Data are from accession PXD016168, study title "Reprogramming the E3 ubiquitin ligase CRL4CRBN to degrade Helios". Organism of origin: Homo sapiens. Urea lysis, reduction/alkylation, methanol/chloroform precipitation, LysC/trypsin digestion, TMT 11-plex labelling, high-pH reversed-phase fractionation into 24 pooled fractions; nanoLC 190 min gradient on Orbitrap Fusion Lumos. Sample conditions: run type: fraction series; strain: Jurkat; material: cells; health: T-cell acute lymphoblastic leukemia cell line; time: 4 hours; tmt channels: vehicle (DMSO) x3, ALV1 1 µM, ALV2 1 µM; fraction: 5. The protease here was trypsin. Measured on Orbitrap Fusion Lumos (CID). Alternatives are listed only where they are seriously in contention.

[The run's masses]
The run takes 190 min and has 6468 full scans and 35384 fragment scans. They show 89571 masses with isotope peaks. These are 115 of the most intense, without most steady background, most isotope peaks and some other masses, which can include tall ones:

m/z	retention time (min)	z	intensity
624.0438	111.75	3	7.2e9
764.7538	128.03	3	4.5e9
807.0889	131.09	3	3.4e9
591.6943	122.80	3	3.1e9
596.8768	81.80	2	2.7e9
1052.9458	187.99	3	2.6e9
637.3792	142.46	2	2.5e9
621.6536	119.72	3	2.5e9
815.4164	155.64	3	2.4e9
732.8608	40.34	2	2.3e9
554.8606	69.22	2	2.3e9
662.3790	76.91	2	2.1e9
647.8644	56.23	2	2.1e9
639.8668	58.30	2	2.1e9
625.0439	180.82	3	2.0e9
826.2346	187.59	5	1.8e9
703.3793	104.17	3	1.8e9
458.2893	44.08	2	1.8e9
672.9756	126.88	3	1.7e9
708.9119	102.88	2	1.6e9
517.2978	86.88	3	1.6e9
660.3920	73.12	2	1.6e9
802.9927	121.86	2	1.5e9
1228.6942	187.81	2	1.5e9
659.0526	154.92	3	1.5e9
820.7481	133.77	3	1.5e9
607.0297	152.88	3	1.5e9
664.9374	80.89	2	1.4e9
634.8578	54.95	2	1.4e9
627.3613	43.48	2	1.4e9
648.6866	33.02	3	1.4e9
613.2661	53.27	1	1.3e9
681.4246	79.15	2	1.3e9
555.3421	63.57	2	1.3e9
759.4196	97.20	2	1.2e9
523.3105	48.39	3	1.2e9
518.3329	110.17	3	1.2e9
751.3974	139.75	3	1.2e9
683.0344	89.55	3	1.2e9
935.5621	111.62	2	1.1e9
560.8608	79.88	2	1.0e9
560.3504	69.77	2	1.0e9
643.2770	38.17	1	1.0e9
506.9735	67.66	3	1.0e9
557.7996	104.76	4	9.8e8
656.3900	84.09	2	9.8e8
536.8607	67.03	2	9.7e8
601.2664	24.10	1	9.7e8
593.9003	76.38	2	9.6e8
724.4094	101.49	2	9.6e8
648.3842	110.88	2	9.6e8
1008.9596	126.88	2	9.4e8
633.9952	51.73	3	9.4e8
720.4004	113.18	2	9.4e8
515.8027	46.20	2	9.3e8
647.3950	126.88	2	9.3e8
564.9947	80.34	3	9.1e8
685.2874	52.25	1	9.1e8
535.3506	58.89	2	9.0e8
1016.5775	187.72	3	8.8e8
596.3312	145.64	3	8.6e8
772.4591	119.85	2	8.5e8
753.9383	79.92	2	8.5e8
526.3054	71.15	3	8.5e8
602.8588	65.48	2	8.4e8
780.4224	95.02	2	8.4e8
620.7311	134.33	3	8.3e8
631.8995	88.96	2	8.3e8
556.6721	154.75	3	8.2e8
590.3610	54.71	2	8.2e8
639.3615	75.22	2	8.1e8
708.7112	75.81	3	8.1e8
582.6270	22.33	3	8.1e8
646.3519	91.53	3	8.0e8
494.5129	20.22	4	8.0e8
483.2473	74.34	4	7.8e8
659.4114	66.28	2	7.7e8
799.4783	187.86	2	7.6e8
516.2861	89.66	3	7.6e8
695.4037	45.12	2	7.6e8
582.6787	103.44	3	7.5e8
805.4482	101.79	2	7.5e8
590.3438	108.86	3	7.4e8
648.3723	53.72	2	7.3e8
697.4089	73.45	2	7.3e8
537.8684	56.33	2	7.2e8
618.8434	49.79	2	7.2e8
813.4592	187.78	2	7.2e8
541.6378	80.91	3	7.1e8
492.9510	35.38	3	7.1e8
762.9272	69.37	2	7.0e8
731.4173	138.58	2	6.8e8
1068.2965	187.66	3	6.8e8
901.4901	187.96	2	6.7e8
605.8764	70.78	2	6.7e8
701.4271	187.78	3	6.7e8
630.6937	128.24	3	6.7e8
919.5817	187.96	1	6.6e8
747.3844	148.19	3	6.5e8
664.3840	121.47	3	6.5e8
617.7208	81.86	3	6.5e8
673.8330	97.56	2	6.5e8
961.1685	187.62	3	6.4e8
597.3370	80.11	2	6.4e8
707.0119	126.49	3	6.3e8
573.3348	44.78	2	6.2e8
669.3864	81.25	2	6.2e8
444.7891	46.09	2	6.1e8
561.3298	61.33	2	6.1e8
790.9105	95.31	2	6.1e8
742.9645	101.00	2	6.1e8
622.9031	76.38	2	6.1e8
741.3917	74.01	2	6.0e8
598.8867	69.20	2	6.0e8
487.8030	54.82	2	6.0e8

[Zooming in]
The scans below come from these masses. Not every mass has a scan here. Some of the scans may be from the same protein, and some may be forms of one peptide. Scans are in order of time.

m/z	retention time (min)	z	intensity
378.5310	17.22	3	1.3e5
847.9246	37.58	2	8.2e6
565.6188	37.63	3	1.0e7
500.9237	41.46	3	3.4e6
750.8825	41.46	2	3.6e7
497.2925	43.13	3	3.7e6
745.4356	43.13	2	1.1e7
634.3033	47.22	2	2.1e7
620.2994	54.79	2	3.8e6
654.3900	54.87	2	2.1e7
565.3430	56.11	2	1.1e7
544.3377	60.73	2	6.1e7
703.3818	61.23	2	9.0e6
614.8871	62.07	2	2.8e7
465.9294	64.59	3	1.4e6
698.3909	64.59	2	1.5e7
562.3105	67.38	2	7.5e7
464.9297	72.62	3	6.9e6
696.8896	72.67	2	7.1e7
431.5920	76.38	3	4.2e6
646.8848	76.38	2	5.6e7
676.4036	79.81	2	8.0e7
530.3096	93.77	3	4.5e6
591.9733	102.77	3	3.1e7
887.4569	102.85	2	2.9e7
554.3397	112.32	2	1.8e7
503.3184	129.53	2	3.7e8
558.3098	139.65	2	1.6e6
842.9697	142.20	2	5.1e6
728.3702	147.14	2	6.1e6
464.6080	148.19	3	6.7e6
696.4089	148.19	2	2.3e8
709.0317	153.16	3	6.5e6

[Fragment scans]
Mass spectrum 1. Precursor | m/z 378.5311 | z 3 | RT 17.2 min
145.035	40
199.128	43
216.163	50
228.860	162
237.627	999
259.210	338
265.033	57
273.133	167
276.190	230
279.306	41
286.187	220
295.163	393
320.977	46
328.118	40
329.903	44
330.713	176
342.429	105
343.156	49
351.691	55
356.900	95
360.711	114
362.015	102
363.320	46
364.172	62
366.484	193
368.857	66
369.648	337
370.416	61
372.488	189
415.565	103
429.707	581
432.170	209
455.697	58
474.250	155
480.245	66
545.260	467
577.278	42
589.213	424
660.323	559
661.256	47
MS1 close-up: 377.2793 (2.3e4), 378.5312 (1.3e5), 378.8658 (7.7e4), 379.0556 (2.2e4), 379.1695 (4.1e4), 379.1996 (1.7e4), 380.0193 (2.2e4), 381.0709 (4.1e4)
Matches:
* [+229.1629]-DEWEGLR: fairly confident
Source protein: RNA helicase aquarius (AQR, O60306)
Annotation: b2 = 474.250, b3 = 660.323

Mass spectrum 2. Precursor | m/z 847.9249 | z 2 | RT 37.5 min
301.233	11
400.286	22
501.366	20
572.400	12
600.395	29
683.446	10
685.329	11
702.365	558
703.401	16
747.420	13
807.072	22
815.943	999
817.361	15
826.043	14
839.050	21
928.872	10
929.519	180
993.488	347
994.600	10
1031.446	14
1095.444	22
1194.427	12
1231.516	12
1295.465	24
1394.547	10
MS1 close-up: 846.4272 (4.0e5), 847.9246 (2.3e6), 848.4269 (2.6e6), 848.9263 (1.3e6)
Matches:
* [+229.1629]-AVTVM[+15.9949]MDPNSTQR: fairly confident
Source protein: Exportin-5 (XPO5, Q9HAV4)
Annotation: y6 = 702.365, y7 = 817.361, y9 = 1095.444, b2 = 400.286, b4 = 600.395, b5 = 747.420, b7 = 993.488, y6-NH3 = 685.329, y9-CH4SO = 1031.446, a4 = 572.400

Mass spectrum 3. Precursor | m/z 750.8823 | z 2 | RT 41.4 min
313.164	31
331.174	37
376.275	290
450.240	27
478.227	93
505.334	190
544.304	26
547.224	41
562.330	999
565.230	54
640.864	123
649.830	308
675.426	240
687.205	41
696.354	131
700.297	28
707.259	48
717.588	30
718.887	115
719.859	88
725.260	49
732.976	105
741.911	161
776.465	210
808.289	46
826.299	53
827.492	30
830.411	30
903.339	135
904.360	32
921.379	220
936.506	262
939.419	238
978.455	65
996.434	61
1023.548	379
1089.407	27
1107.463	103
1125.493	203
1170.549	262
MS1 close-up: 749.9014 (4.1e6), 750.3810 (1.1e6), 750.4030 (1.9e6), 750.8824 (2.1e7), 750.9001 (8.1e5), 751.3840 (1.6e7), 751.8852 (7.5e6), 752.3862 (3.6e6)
Matches:
* TTQFSC[+57.0215]TLGEK[+229.1629]: confident
Source protein: Fatty acid-binding protein 5 (FABP5, Q01469)
Annotation: y1 = 376.275, y2 = 505.334, y3 = 562.330, y4 = 675.426, y5 = 776.465, y6 = 936.506, y7 = 1023.548, y9++ = 649.830, b3 = 331.174, b4 = 478.227, b8 = 939.419, b9 = 996.434, b10 = 1125.493, b6-H2O = 707.259, b8-H2O = 921.379, b9-H2O = 978.455, b10-H2O = 1107.463, a4 = 450.240

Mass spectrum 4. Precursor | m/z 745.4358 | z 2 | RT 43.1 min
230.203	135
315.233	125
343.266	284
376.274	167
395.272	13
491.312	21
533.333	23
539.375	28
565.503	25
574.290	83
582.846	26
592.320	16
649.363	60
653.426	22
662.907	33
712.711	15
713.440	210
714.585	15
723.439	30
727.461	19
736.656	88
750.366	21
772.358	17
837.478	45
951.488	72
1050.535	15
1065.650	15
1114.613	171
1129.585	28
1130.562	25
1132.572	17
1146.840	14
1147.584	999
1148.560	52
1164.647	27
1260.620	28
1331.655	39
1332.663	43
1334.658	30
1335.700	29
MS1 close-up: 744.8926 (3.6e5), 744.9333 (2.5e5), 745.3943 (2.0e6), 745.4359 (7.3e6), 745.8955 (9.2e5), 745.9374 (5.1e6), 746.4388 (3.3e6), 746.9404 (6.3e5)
Matches:
* [+229.1629]-IPVNSTGTDK[+229.1629]: confident
Source protein: Maternal embryonic leucine zipper kinase (MELK, Q14680)
Annotation: y1 = 376.274, y2 = 491.312, y4 = 649.363, y6 = 837.478, y7 = 951.488, y8 = 1050.535, y9 = 1147.584, y9++ = 574.290, b1 = 343.266, b3 = 539.375, b4 = 653.426, b9 = 1114.613, y9-H2O = 1129.585, y9-NH3 = 1130.562, b5-NH3 = 723.439

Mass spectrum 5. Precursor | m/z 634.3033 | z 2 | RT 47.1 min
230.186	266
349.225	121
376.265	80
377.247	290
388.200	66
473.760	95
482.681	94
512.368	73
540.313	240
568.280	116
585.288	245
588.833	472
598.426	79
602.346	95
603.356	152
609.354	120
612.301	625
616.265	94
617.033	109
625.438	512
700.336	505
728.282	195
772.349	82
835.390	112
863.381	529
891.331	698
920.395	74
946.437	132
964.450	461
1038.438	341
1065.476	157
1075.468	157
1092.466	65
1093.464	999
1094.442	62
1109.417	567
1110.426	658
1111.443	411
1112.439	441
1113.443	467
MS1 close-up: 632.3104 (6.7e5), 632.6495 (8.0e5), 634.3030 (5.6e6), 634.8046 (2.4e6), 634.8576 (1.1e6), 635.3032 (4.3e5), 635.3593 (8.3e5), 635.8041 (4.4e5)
Matches:
* [+229.1629]-FYC[+57.0215]YTER: confident
Source protein: Ribonuclease P protein subunit p21 (RPP21, Q9H633)
Annotation: y4 = 568.280, y5 = 728.282, y6 = 891.331, b1 = 377.247, b2 = 540.313, b3 = 700.336, b4 = 863.381, b5 = 964.450, b6 = 1093.464, b5-H2O = 946.437, b6-H2O = 1075.468

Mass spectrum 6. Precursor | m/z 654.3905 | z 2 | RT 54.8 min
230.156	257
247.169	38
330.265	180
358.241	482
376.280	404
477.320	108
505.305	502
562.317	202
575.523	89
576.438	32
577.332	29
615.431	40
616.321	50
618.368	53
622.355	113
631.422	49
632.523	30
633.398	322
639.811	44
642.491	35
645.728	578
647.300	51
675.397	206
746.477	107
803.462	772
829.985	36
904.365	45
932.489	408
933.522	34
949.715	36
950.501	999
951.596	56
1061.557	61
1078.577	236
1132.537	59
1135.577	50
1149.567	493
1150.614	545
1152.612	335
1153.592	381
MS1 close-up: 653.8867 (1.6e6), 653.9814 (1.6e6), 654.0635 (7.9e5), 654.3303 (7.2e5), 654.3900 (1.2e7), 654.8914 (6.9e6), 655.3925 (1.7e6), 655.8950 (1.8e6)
Matches:
* [+229.1629]-QFGLQEK[+229.1629]: confident
Source protein: Lipase maturation factor 2 (LMF2, Q9BU23)
Annotation: y1 = 376.280, y3 = 633.398, y4 = 746.477, b1 = 358.241, b2 = 505.305, b3 = 562.317, b4 = 675.397, b5 = 803.462, b6 = 932.489, y6-NH3 = 933.522, a2 = 477.320

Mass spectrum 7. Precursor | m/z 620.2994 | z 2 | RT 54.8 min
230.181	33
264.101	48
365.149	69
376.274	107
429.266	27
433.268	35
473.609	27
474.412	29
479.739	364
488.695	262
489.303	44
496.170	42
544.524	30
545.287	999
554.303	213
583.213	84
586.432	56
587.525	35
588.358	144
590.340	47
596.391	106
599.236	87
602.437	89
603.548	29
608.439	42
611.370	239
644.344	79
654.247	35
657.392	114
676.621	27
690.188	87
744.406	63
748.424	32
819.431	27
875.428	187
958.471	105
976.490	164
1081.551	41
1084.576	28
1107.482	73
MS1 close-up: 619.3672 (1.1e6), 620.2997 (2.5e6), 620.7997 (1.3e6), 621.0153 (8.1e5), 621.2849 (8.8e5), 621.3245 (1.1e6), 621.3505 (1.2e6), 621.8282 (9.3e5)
Matches:
* [+229.1629]-GAEVASMTMN: confident
Source protein: Anaphase-promoting complex subunit 7 (ANAPC7, Q9UJX3)
Annotation: y2 = 264.101, y3 = 365.149, y4 = 496.170, y5 = 583.213, y6 = 654.247, b5 = 657.392, b6 = 744.406, b7 = 875.428, b8 = 976.490, b8-H2O = 958.471

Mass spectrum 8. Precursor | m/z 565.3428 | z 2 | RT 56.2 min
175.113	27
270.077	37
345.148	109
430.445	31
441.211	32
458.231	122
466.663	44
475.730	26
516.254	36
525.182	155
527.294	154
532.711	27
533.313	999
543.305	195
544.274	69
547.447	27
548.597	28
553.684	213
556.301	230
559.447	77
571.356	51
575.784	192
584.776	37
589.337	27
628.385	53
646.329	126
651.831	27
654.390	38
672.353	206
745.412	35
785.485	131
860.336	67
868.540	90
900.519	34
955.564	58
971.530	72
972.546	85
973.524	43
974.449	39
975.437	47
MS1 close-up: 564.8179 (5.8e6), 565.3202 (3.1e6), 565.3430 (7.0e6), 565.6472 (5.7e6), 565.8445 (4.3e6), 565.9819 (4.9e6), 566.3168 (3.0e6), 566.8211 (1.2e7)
Matches:
* [+229.1629]-DLLTPVSR: fairly confident
Source protein: Alpha-ketoglutarate-dependent dioxygenase FTO (FTO, Q9C0B1)
Annotation: y1 = 175.113, y7 = 785.485, b3 = 571.356, b6 = 868.540, b7 = 955.564, b4-H2O = 654.390

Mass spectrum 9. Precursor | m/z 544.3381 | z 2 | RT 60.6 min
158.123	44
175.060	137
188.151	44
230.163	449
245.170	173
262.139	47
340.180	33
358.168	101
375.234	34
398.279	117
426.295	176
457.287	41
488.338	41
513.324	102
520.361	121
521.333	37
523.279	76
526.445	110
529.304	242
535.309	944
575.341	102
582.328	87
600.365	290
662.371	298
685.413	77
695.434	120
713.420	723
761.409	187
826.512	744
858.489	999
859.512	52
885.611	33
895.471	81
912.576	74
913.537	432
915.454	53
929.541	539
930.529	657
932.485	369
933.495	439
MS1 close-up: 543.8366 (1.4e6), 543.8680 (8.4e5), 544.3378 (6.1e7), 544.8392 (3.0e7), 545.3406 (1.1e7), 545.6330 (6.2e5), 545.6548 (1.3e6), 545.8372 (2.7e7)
Matches:
* [+229.1629]-PVSSILSR: confident
Source protein: Ena/VASP-like protein (EVL, Q9UI08)
Annotation: y2 = 262.139, y3 = 375.234, y4 = 488.338, y5 = 575.341, y6 = 662.371, b2 = 426.295, b3 = 513.324, b4 = 600.365, b5 = 713.420, b6 = 826.512, b7 = 913.537, b4-H2O = 582.328, b5-H2O = 695.434, a2 = 398.279, precursor-H2O++ = 535.309

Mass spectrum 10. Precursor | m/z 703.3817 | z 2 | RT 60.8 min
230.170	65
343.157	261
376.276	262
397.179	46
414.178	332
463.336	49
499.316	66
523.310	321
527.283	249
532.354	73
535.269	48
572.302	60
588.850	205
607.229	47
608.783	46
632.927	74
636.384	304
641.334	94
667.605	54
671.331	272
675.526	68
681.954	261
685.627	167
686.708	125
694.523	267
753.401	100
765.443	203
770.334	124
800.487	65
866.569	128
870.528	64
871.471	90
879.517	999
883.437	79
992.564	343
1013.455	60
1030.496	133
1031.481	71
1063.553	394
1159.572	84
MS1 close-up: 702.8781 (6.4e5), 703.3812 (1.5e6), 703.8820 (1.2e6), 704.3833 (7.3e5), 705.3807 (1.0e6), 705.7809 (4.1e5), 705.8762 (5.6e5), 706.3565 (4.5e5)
Matches:
* NDIAINELM[+15.9949]K[+229.1629]: confident
Source protein: 26S proteasome non-ATPase regulatory subunit 7 (PSMD7, P51665)
Annotation: y1 = 376.276, y2 = 523.310, y3 = 636.384, y4 = 765.443, y6 = 992.564, y8++ = 588.850, b3 = 343.157, b5 = 527.283, b6 = 641.334, b8 = 883.437, b9 = 1030.496, b4-NH3 = 397.179, b9-NH3 = 1013.455, whole tag = 230.170

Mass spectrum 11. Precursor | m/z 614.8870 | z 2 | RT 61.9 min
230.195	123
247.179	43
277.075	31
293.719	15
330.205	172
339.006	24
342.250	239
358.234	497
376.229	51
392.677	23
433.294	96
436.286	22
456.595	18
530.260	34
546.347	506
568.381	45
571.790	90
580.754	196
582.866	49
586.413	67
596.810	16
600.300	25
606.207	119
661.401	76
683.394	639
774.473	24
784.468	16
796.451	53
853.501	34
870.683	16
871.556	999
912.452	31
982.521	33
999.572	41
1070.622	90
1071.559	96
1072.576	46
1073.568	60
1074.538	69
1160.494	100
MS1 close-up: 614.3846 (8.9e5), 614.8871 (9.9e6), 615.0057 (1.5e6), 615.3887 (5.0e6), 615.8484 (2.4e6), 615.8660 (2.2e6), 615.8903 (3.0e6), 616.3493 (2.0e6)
Matches:
* [+229.1629]-QPLDLGK[+229.1629]: confident
Source protein: Regulator of G-protein signaling 14 (RGS14, O43566)
Annotation: y2 = 433.294, y4 = 661.401, y5 = 774.473, y6 = 871.556, y6++ = 436.286, b1 = 358.234, b3 = 568.381, b4 = 683.394, b5 = 796.451, b6 = 853.501

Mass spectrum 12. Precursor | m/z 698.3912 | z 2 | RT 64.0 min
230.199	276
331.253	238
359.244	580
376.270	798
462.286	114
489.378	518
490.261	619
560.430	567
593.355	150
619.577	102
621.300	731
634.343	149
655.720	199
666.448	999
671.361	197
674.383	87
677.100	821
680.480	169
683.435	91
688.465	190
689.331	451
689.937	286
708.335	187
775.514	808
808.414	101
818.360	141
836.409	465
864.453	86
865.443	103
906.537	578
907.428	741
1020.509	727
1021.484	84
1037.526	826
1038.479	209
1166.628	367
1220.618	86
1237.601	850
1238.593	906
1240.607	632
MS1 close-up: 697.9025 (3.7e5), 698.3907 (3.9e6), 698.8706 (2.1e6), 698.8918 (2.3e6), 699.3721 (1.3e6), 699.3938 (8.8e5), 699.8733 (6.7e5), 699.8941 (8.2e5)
Matches:
* [+229.1629]-EMMSQALK[+229.1629]: confident
Source protein: Protein C-ets-1 (ETS1, P14921)
Annotation: y1 = 376.270, y2 = 489.378, y4 = 688.465, y5 = 775.514, y6 = 906.537, b2 = 490.261, b3 = 621.300, b4 = 708.335, b5 = 836.409, b6 = 907.428, b7 = 1020.509, y1-NH3 = 359.244, b5-H2O = 818.360

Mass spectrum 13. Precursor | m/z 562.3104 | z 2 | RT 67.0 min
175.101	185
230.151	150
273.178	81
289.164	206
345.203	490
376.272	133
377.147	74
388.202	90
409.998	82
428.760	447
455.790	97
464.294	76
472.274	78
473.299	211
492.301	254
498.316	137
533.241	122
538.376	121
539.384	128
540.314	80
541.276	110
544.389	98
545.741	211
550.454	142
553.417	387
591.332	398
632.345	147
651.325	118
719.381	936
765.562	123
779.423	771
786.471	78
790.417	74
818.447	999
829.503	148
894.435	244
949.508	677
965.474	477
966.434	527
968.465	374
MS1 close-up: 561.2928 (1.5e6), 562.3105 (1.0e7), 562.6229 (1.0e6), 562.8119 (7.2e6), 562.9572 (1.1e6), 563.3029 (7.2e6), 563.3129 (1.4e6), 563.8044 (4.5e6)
Matches:
* [+229.1629]-DFVQVMR: confident
Source protein: DNA-dependent protein kinase catalytic subunit (PRKDC, P78527)
Annotation: y5 = 632.345, y6 = 779.423, b1 = 345.203, b3 = 591.332, b4 = 719.381, b5 = 818.447, b6 = 949.508, y3-NH3 = 388.202

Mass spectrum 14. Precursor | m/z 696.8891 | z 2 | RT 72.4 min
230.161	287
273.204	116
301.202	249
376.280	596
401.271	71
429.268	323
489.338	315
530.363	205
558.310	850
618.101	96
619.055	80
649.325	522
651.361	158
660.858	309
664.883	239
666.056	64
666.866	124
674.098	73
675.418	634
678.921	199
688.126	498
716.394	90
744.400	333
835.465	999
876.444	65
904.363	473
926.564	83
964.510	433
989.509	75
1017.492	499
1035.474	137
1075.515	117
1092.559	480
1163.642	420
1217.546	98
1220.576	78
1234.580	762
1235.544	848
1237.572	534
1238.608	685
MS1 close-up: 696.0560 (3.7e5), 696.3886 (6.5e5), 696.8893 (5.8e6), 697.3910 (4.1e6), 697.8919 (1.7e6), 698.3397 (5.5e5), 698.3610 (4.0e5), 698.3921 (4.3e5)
Matches:
* [+229.1629]-AQEWC[+57.0215]IK[+229.1629]: confident
Source protein: Alpha- and gamma-adaptin-binding protein p34 (AAGAB, Q6PD74)
Annotation: y1 = 376.280, y4 = 835.465, y5 = 964.510, y6 = 1092.559, b1 = 301.202, b2 = 429.268, b3 = 558.310, b4 = 744.400, b6 = 1017.492, y6-NH3 = 1075.515, a1 = 273.204, a2 = 401.271, a4 = 716.394, a6 = 989.509

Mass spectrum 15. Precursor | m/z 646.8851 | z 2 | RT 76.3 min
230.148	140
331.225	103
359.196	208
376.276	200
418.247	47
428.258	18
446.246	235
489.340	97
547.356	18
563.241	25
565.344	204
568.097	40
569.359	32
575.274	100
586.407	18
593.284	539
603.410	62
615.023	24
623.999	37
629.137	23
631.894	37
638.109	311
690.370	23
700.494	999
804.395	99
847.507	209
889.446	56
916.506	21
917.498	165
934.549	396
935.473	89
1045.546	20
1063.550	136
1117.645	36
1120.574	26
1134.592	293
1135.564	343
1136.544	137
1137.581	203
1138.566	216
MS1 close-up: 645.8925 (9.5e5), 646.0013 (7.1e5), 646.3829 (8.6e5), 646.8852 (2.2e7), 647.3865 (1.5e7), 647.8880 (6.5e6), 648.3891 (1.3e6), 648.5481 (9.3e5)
Matches:
* [+229.1629]-ESFPNLK[+229.1629]: confident
Source protein: Protein lin-9 homolog (LIN9, Q5TKA1)
Annotation: y1 = 376.276, y3 = 603.410, y5 = 847.507, y6 = 934.549, b2 = 446.246, b4 = 690.370, b5 = 804.395, b6 = 917.498, a1 = 331.225, a2 = 418.247

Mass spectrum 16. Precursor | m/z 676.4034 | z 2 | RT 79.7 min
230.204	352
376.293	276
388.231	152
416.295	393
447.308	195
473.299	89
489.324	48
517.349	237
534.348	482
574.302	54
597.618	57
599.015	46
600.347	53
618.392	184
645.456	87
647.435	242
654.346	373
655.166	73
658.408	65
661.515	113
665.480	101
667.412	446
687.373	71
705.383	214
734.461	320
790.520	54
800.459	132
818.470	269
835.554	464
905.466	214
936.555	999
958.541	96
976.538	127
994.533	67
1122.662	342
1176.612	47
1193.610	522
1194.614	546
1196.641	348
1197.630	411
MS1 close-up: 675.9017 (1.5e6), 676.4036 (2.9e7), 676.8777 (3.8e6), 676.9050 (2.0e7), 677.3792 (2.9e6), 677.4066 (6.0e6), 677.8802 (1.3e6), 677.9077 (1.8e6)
Matches:
* [+229.1629]-WTTSLSAK[+229.1629]: confident
Source protein: T-cell surface antigen CD2 (CD2, P06729)
Annotation: y2 = 447.308, y3 = 534.348, y4 = 647.435, y5 = 734.461, y7 = 936.555, b4 = 705.383, b5 = 818.470, b7 = 976.538, b3-H2O = 600.347, b4-H2O = 687.373, b5-H2O = 800.459, b7-H2O = 958.541, precursor-H2O++ = 667.412

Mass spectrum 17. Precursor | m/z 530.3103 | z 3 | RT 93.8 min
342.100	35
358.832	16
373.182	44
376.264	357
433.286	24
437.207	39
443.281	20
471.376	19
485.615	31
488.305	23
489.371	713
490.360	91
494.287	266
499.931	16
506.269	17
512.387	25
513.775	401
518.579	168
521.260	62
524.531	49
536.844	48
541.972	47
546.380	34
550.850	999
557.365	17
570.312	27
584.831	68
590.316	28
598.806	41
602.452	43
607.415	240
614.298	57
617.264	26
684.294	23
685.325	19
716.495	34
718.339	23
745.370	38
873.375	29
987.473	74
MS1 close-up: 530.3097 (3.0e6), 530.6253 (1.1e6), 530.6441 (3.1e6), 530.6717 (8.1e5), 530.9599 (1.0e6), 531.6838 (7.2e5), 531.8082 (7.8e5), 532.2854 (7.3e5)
Matches:
* [+229.1629]-TGPEMQNILK[+229.1629]: confident
Source protein: Multiple inositol polyphosphate phosphatase 1 (MINPP1, Q9UNW1)
Annotation: y1 = 376.264, y2 = 489.371, y3 = 602.452, y4 = 716.495, y6++ = 488.305, b5 = 745.370, b7 = 987.473

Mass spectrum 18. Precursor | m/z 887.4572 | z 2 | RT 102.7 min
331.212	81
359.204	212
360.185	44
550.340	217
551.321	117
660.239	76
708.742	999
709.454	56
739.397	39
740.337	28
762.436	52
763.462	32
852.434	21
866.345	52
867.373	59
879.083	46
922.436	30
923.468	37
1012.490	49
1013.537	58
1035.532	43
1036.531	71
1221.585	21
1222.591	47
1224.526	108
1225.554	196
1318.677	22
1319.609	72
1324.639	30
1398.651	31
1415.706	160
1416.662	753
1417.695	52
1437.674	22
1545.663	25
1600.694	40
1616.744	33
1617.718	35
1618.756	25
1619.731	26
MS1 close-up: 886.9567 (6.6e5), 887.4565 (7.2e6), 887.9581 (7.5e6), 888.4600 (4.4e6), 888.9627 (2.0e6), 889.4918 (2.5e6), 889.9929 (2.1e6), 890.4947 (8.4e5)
Matches:
* [+229.1629]-EPPGELC[+57.0215]PDVLYR: confident
Source protein: Protein misato homolog 1 (MSTO1, Q9BUK6)
Annotation: y4 = 550.340, y6 = 762.436, y7 = 922.436, y8 = 1035.532, y10 = 1221.585, y11 = 1318.677, y12 = 1415.706, b1 = 359.204, b5 = 739.397, b6 = 852.434, b7 = 1012.490, y12-NH3 = 1398.651, a1 = 331.212

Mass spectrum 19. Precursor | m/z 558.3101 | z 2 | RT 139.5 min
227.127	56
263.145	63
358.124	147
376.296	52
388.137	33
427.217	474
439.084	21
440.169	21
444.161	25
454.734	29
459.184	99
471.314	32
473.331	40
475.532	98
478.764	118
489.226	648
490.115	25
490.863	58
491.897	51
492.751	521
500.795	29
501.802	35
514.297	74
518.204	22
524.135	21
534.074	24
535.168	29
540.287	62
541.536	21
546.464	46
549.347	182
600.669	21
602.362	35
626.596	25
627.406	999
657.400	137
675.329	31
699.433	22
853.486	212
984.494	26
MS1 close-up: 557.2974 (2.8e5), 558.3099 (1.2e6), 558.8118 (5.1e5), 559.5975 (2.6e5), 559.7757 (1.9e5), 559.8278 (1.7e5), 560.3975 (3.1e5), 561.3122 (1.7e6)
Matches:
* [+229.1629]-HFLPEML: fairly confident
Source protein: Eukaryotic translation initiation factor 4 gamma 2 (EIF4G2, P78344)
Annotation: y2 = 263.145, y4 = 489.226, b2 = 514.297, b3 = 627.406, b5 = 853.486, b6 = 984.494, b6++ = 492.751

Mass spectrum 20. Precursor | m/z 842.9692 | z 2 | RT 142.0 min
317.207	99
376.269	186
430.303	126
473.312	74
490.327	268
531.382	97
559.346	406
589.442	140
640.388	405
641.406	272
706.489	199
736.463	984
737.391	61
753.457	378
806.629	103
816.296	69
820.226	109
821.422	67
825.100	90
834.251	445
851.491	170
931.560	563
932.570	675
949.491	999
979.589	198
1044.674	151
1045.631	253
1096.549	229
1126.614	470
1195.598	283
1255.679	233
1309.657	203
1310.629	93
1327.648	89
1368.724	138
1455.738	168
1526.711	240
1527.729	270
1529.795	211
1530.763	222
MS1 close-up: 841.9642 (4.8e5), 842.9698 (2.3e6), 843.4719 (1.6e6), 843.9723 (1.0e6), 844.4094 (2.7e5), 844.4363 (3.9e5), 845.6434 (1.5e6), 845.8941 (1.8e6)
Matches:
* [+229.1629]-SLEFQDFVNK[+229.1629]: confident
Source protein: Dual specificity mitogen-activated protein kinase kinase 1 (MAP2K1, Q02750)
Annotation: y1 = 376.269, y2 = 490.327, y4 = 736.463, y5 = 851.491, y6 = 979.589, y7 = 1126.614, y8 = 1255.679, y9 = 1368.724, b1 = 317.207, b2 = 430.303, b3 = 559.346, b6 = 949.491, b7 = 1096.549, b8 = 1195.598, b9 = 1309.657, y2-NH3 = 473.312

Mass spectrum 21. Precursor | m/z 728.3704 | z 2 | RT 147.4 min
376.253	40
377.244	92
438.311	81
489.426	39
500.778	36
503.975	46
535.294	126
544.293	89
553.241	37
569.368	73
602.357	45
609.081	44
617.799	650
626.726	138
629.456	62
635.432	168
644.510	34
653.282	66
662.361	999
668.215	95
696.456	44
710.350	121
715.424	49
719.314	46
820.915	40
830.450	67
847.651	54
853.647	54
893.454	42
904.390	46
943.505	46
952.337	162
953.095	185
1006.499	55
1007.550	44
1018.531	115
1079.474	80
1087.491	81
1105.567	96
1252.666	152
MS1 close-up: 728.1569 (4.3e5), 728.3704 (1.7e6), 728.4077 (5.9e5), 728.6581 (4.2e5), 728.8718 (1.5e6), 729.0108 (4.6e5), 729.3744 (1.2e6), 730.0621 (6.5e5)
Matches:
* [+229.1629]-FPQLDSTSFAN: confident
Source protein: Fatty acid synthase (FASN, P49327)
Annotation: y10 = 1079.474, b1 = 377.244, b3 = 602.357, b4 = 715.424, b5 = 830.450, b7 = 1018.531, b8 = 1105.567, b9 = 1252.666

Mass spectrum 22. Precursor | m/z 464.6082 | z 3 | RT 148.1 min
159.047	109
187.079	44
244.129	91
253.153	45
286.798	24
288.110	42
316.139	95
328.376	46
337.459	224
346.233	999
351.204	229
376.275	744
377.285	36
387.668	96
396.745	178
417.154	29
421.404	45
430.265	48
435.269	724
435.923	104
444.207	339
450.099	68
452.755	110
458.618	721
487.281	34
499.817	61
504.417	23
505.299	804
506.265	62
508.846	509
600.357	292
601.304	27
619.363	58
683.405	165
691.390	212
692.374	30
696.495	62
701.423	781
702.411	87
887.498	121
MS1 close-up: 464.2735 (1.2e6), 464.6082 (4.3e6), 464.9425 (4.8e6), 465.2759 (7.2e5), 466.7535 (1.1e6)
Matches:
* [+229.1629]-AWLTWEK[+229.1629]: confident
Source protein: Retinoblastoma-associated protein (RB1, P06400)
Annotation: y1 = 376.275, y2 = 505.299, y2++ = 253.153, y3 = 691.390, b2 = 487.281, b3 = 600.357, b4 = 701.423, b5 = 887.498, b4-H2O = 683.405, precursor-H2O+++ = 458.618, y1 isotope = 377.285

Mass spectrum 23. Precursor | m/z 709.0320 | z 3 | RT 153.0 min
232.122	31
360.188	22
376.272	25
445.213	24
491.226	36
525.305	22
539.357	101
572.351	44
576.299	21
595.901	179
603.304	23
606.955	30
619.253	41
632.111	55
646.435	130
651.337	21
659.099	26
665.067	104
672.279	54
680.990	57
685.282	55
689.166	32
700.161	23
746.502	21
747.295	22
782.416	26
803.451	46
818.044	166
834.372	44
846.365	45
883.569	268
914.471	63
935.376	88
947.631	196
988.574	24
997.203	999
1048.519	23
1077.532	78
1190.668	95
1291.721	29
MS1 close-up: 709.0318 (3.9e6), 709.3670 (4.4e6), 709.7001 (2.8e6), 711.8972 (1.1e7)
Matches:
* [+229.1629]-QTILNDYITSQQMQVN: fairly confident
Source protein: Nuclear receptor corepressor 1 (NCOR1, O75376)
Annotation: y2 = 232.122, y3 = 360.188, y4 = 491.226, y7 = 834.372, y9 = 1048.519, b3 = 572.351, b8 = 1190.668, b9 = 1291.721

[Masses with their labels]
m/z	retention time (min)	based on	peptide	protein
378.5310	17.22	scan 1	[+229.1629]-DEWEGLR	AQR
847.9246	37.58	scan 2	[+229.1629]-AVTVM[+15.9949]MDPNSTQR	XPO5
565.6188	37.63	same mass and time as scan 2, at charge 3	[+229.1629]-AVTVM[+15.9949]MDPNSTQR	XPO5
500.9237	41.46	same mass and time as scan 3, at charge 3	TTQFSC[+57.0215]TLGEK[+229.1629]	FABP5
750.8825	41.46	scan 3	TTQFSC[+57.0215]TLGEK[+229.1629]	FABP5
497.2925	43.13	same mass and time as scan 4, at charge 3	[+229.1629]-IPVNSTGTDK[+229.1629]	MELK
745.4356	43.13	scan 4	[+229.1629]-IPVNSTGTDK[+229.1629]	MELK
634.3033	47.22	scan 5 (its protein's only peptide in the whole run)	[+229.1629]-FYC[+57.0215]YTER	RPP21 (rests on one peptide)
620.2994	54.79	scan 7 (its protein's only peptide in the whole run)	[+229.1629]-GAEVASMTMN	ANAPC7 (rests on one peptide)
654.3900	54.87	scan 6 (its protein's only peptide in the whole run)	[+229.1629]-QFGLQEK[+229.1629]	LMF2 (rests on one peptide)
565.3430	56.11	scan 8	[+229.1629]-DLLTPVSR	FTO
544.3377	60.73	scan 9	[+229.1629]-PVSSILSR	EVL
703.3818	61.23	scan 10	NDIAINELM[+15.9949]K[+229.1629]	PSMD7
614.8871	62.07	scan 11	[+229.1629]-QPLDLGK[+229.1629]	RGS14
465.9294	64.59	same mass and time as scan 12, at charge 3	[+229.1629]-EMMSQALK[+229.1629]	ETS1
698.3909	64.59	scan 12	[+229.1629]-EMMSQALK[+229.1629]	ETS1
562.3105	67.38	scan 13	[+229.1629]-DFVQVMR	PRKDC
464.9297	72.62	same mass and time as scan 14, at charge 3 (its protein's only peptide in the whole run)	[+229.1629]-AQEWC[+57.0215]IK[+229.1629]	AAGAB (rests on one peptide)
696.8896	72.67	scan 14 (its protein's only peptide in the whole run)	[+229.1629]-AQEWC[+57.0215]IK[+229.1629]	AAGAB (rests on one peptide)
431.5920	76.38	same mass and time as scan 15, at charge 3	[+229.1629]-ESFPNLK[+229.1629]	LIN9
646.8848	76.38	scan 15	[+229.1629]-ESFPNLK[+229.1629]	LIN9
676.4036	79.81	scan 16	[+229.1629]-WTTSLSAK[+229.1629]	CD2
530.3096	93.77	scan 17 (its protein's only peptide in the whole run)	[+229.1629]-TGPEMQNILK[+229.1629]	MINPP1 (rests on one peptide)
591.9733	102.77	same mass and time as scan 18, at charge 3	[+229.1629]-EPPGELC[+57.0215]PDVLYR	MSTO1
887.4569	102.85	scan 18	[+229.1629]-EPPGELC[+57.0215]PDVLYR	MSTO1
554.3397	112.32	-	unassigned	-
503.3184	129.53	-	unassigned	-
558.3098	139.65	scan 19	[+229.1629]-HFLPEML	EIF4G2
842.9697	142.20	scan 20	[+229.1629]-SLEFQDFVNK[+229.1629]	MAP2K1
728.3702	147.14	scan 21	[+229.1629]-FPQLDSTSFAN	FASN
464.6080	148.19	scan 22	[+229.1629]-AWLTWEK[+229.1629]	RB1
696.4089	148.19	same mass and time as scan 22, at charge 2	[+229.1629]-AWLTWEK[+229.1629]	RB1
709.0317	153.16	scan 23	[+229.1629]-QTILNDYITSQQMQVN	NCOR1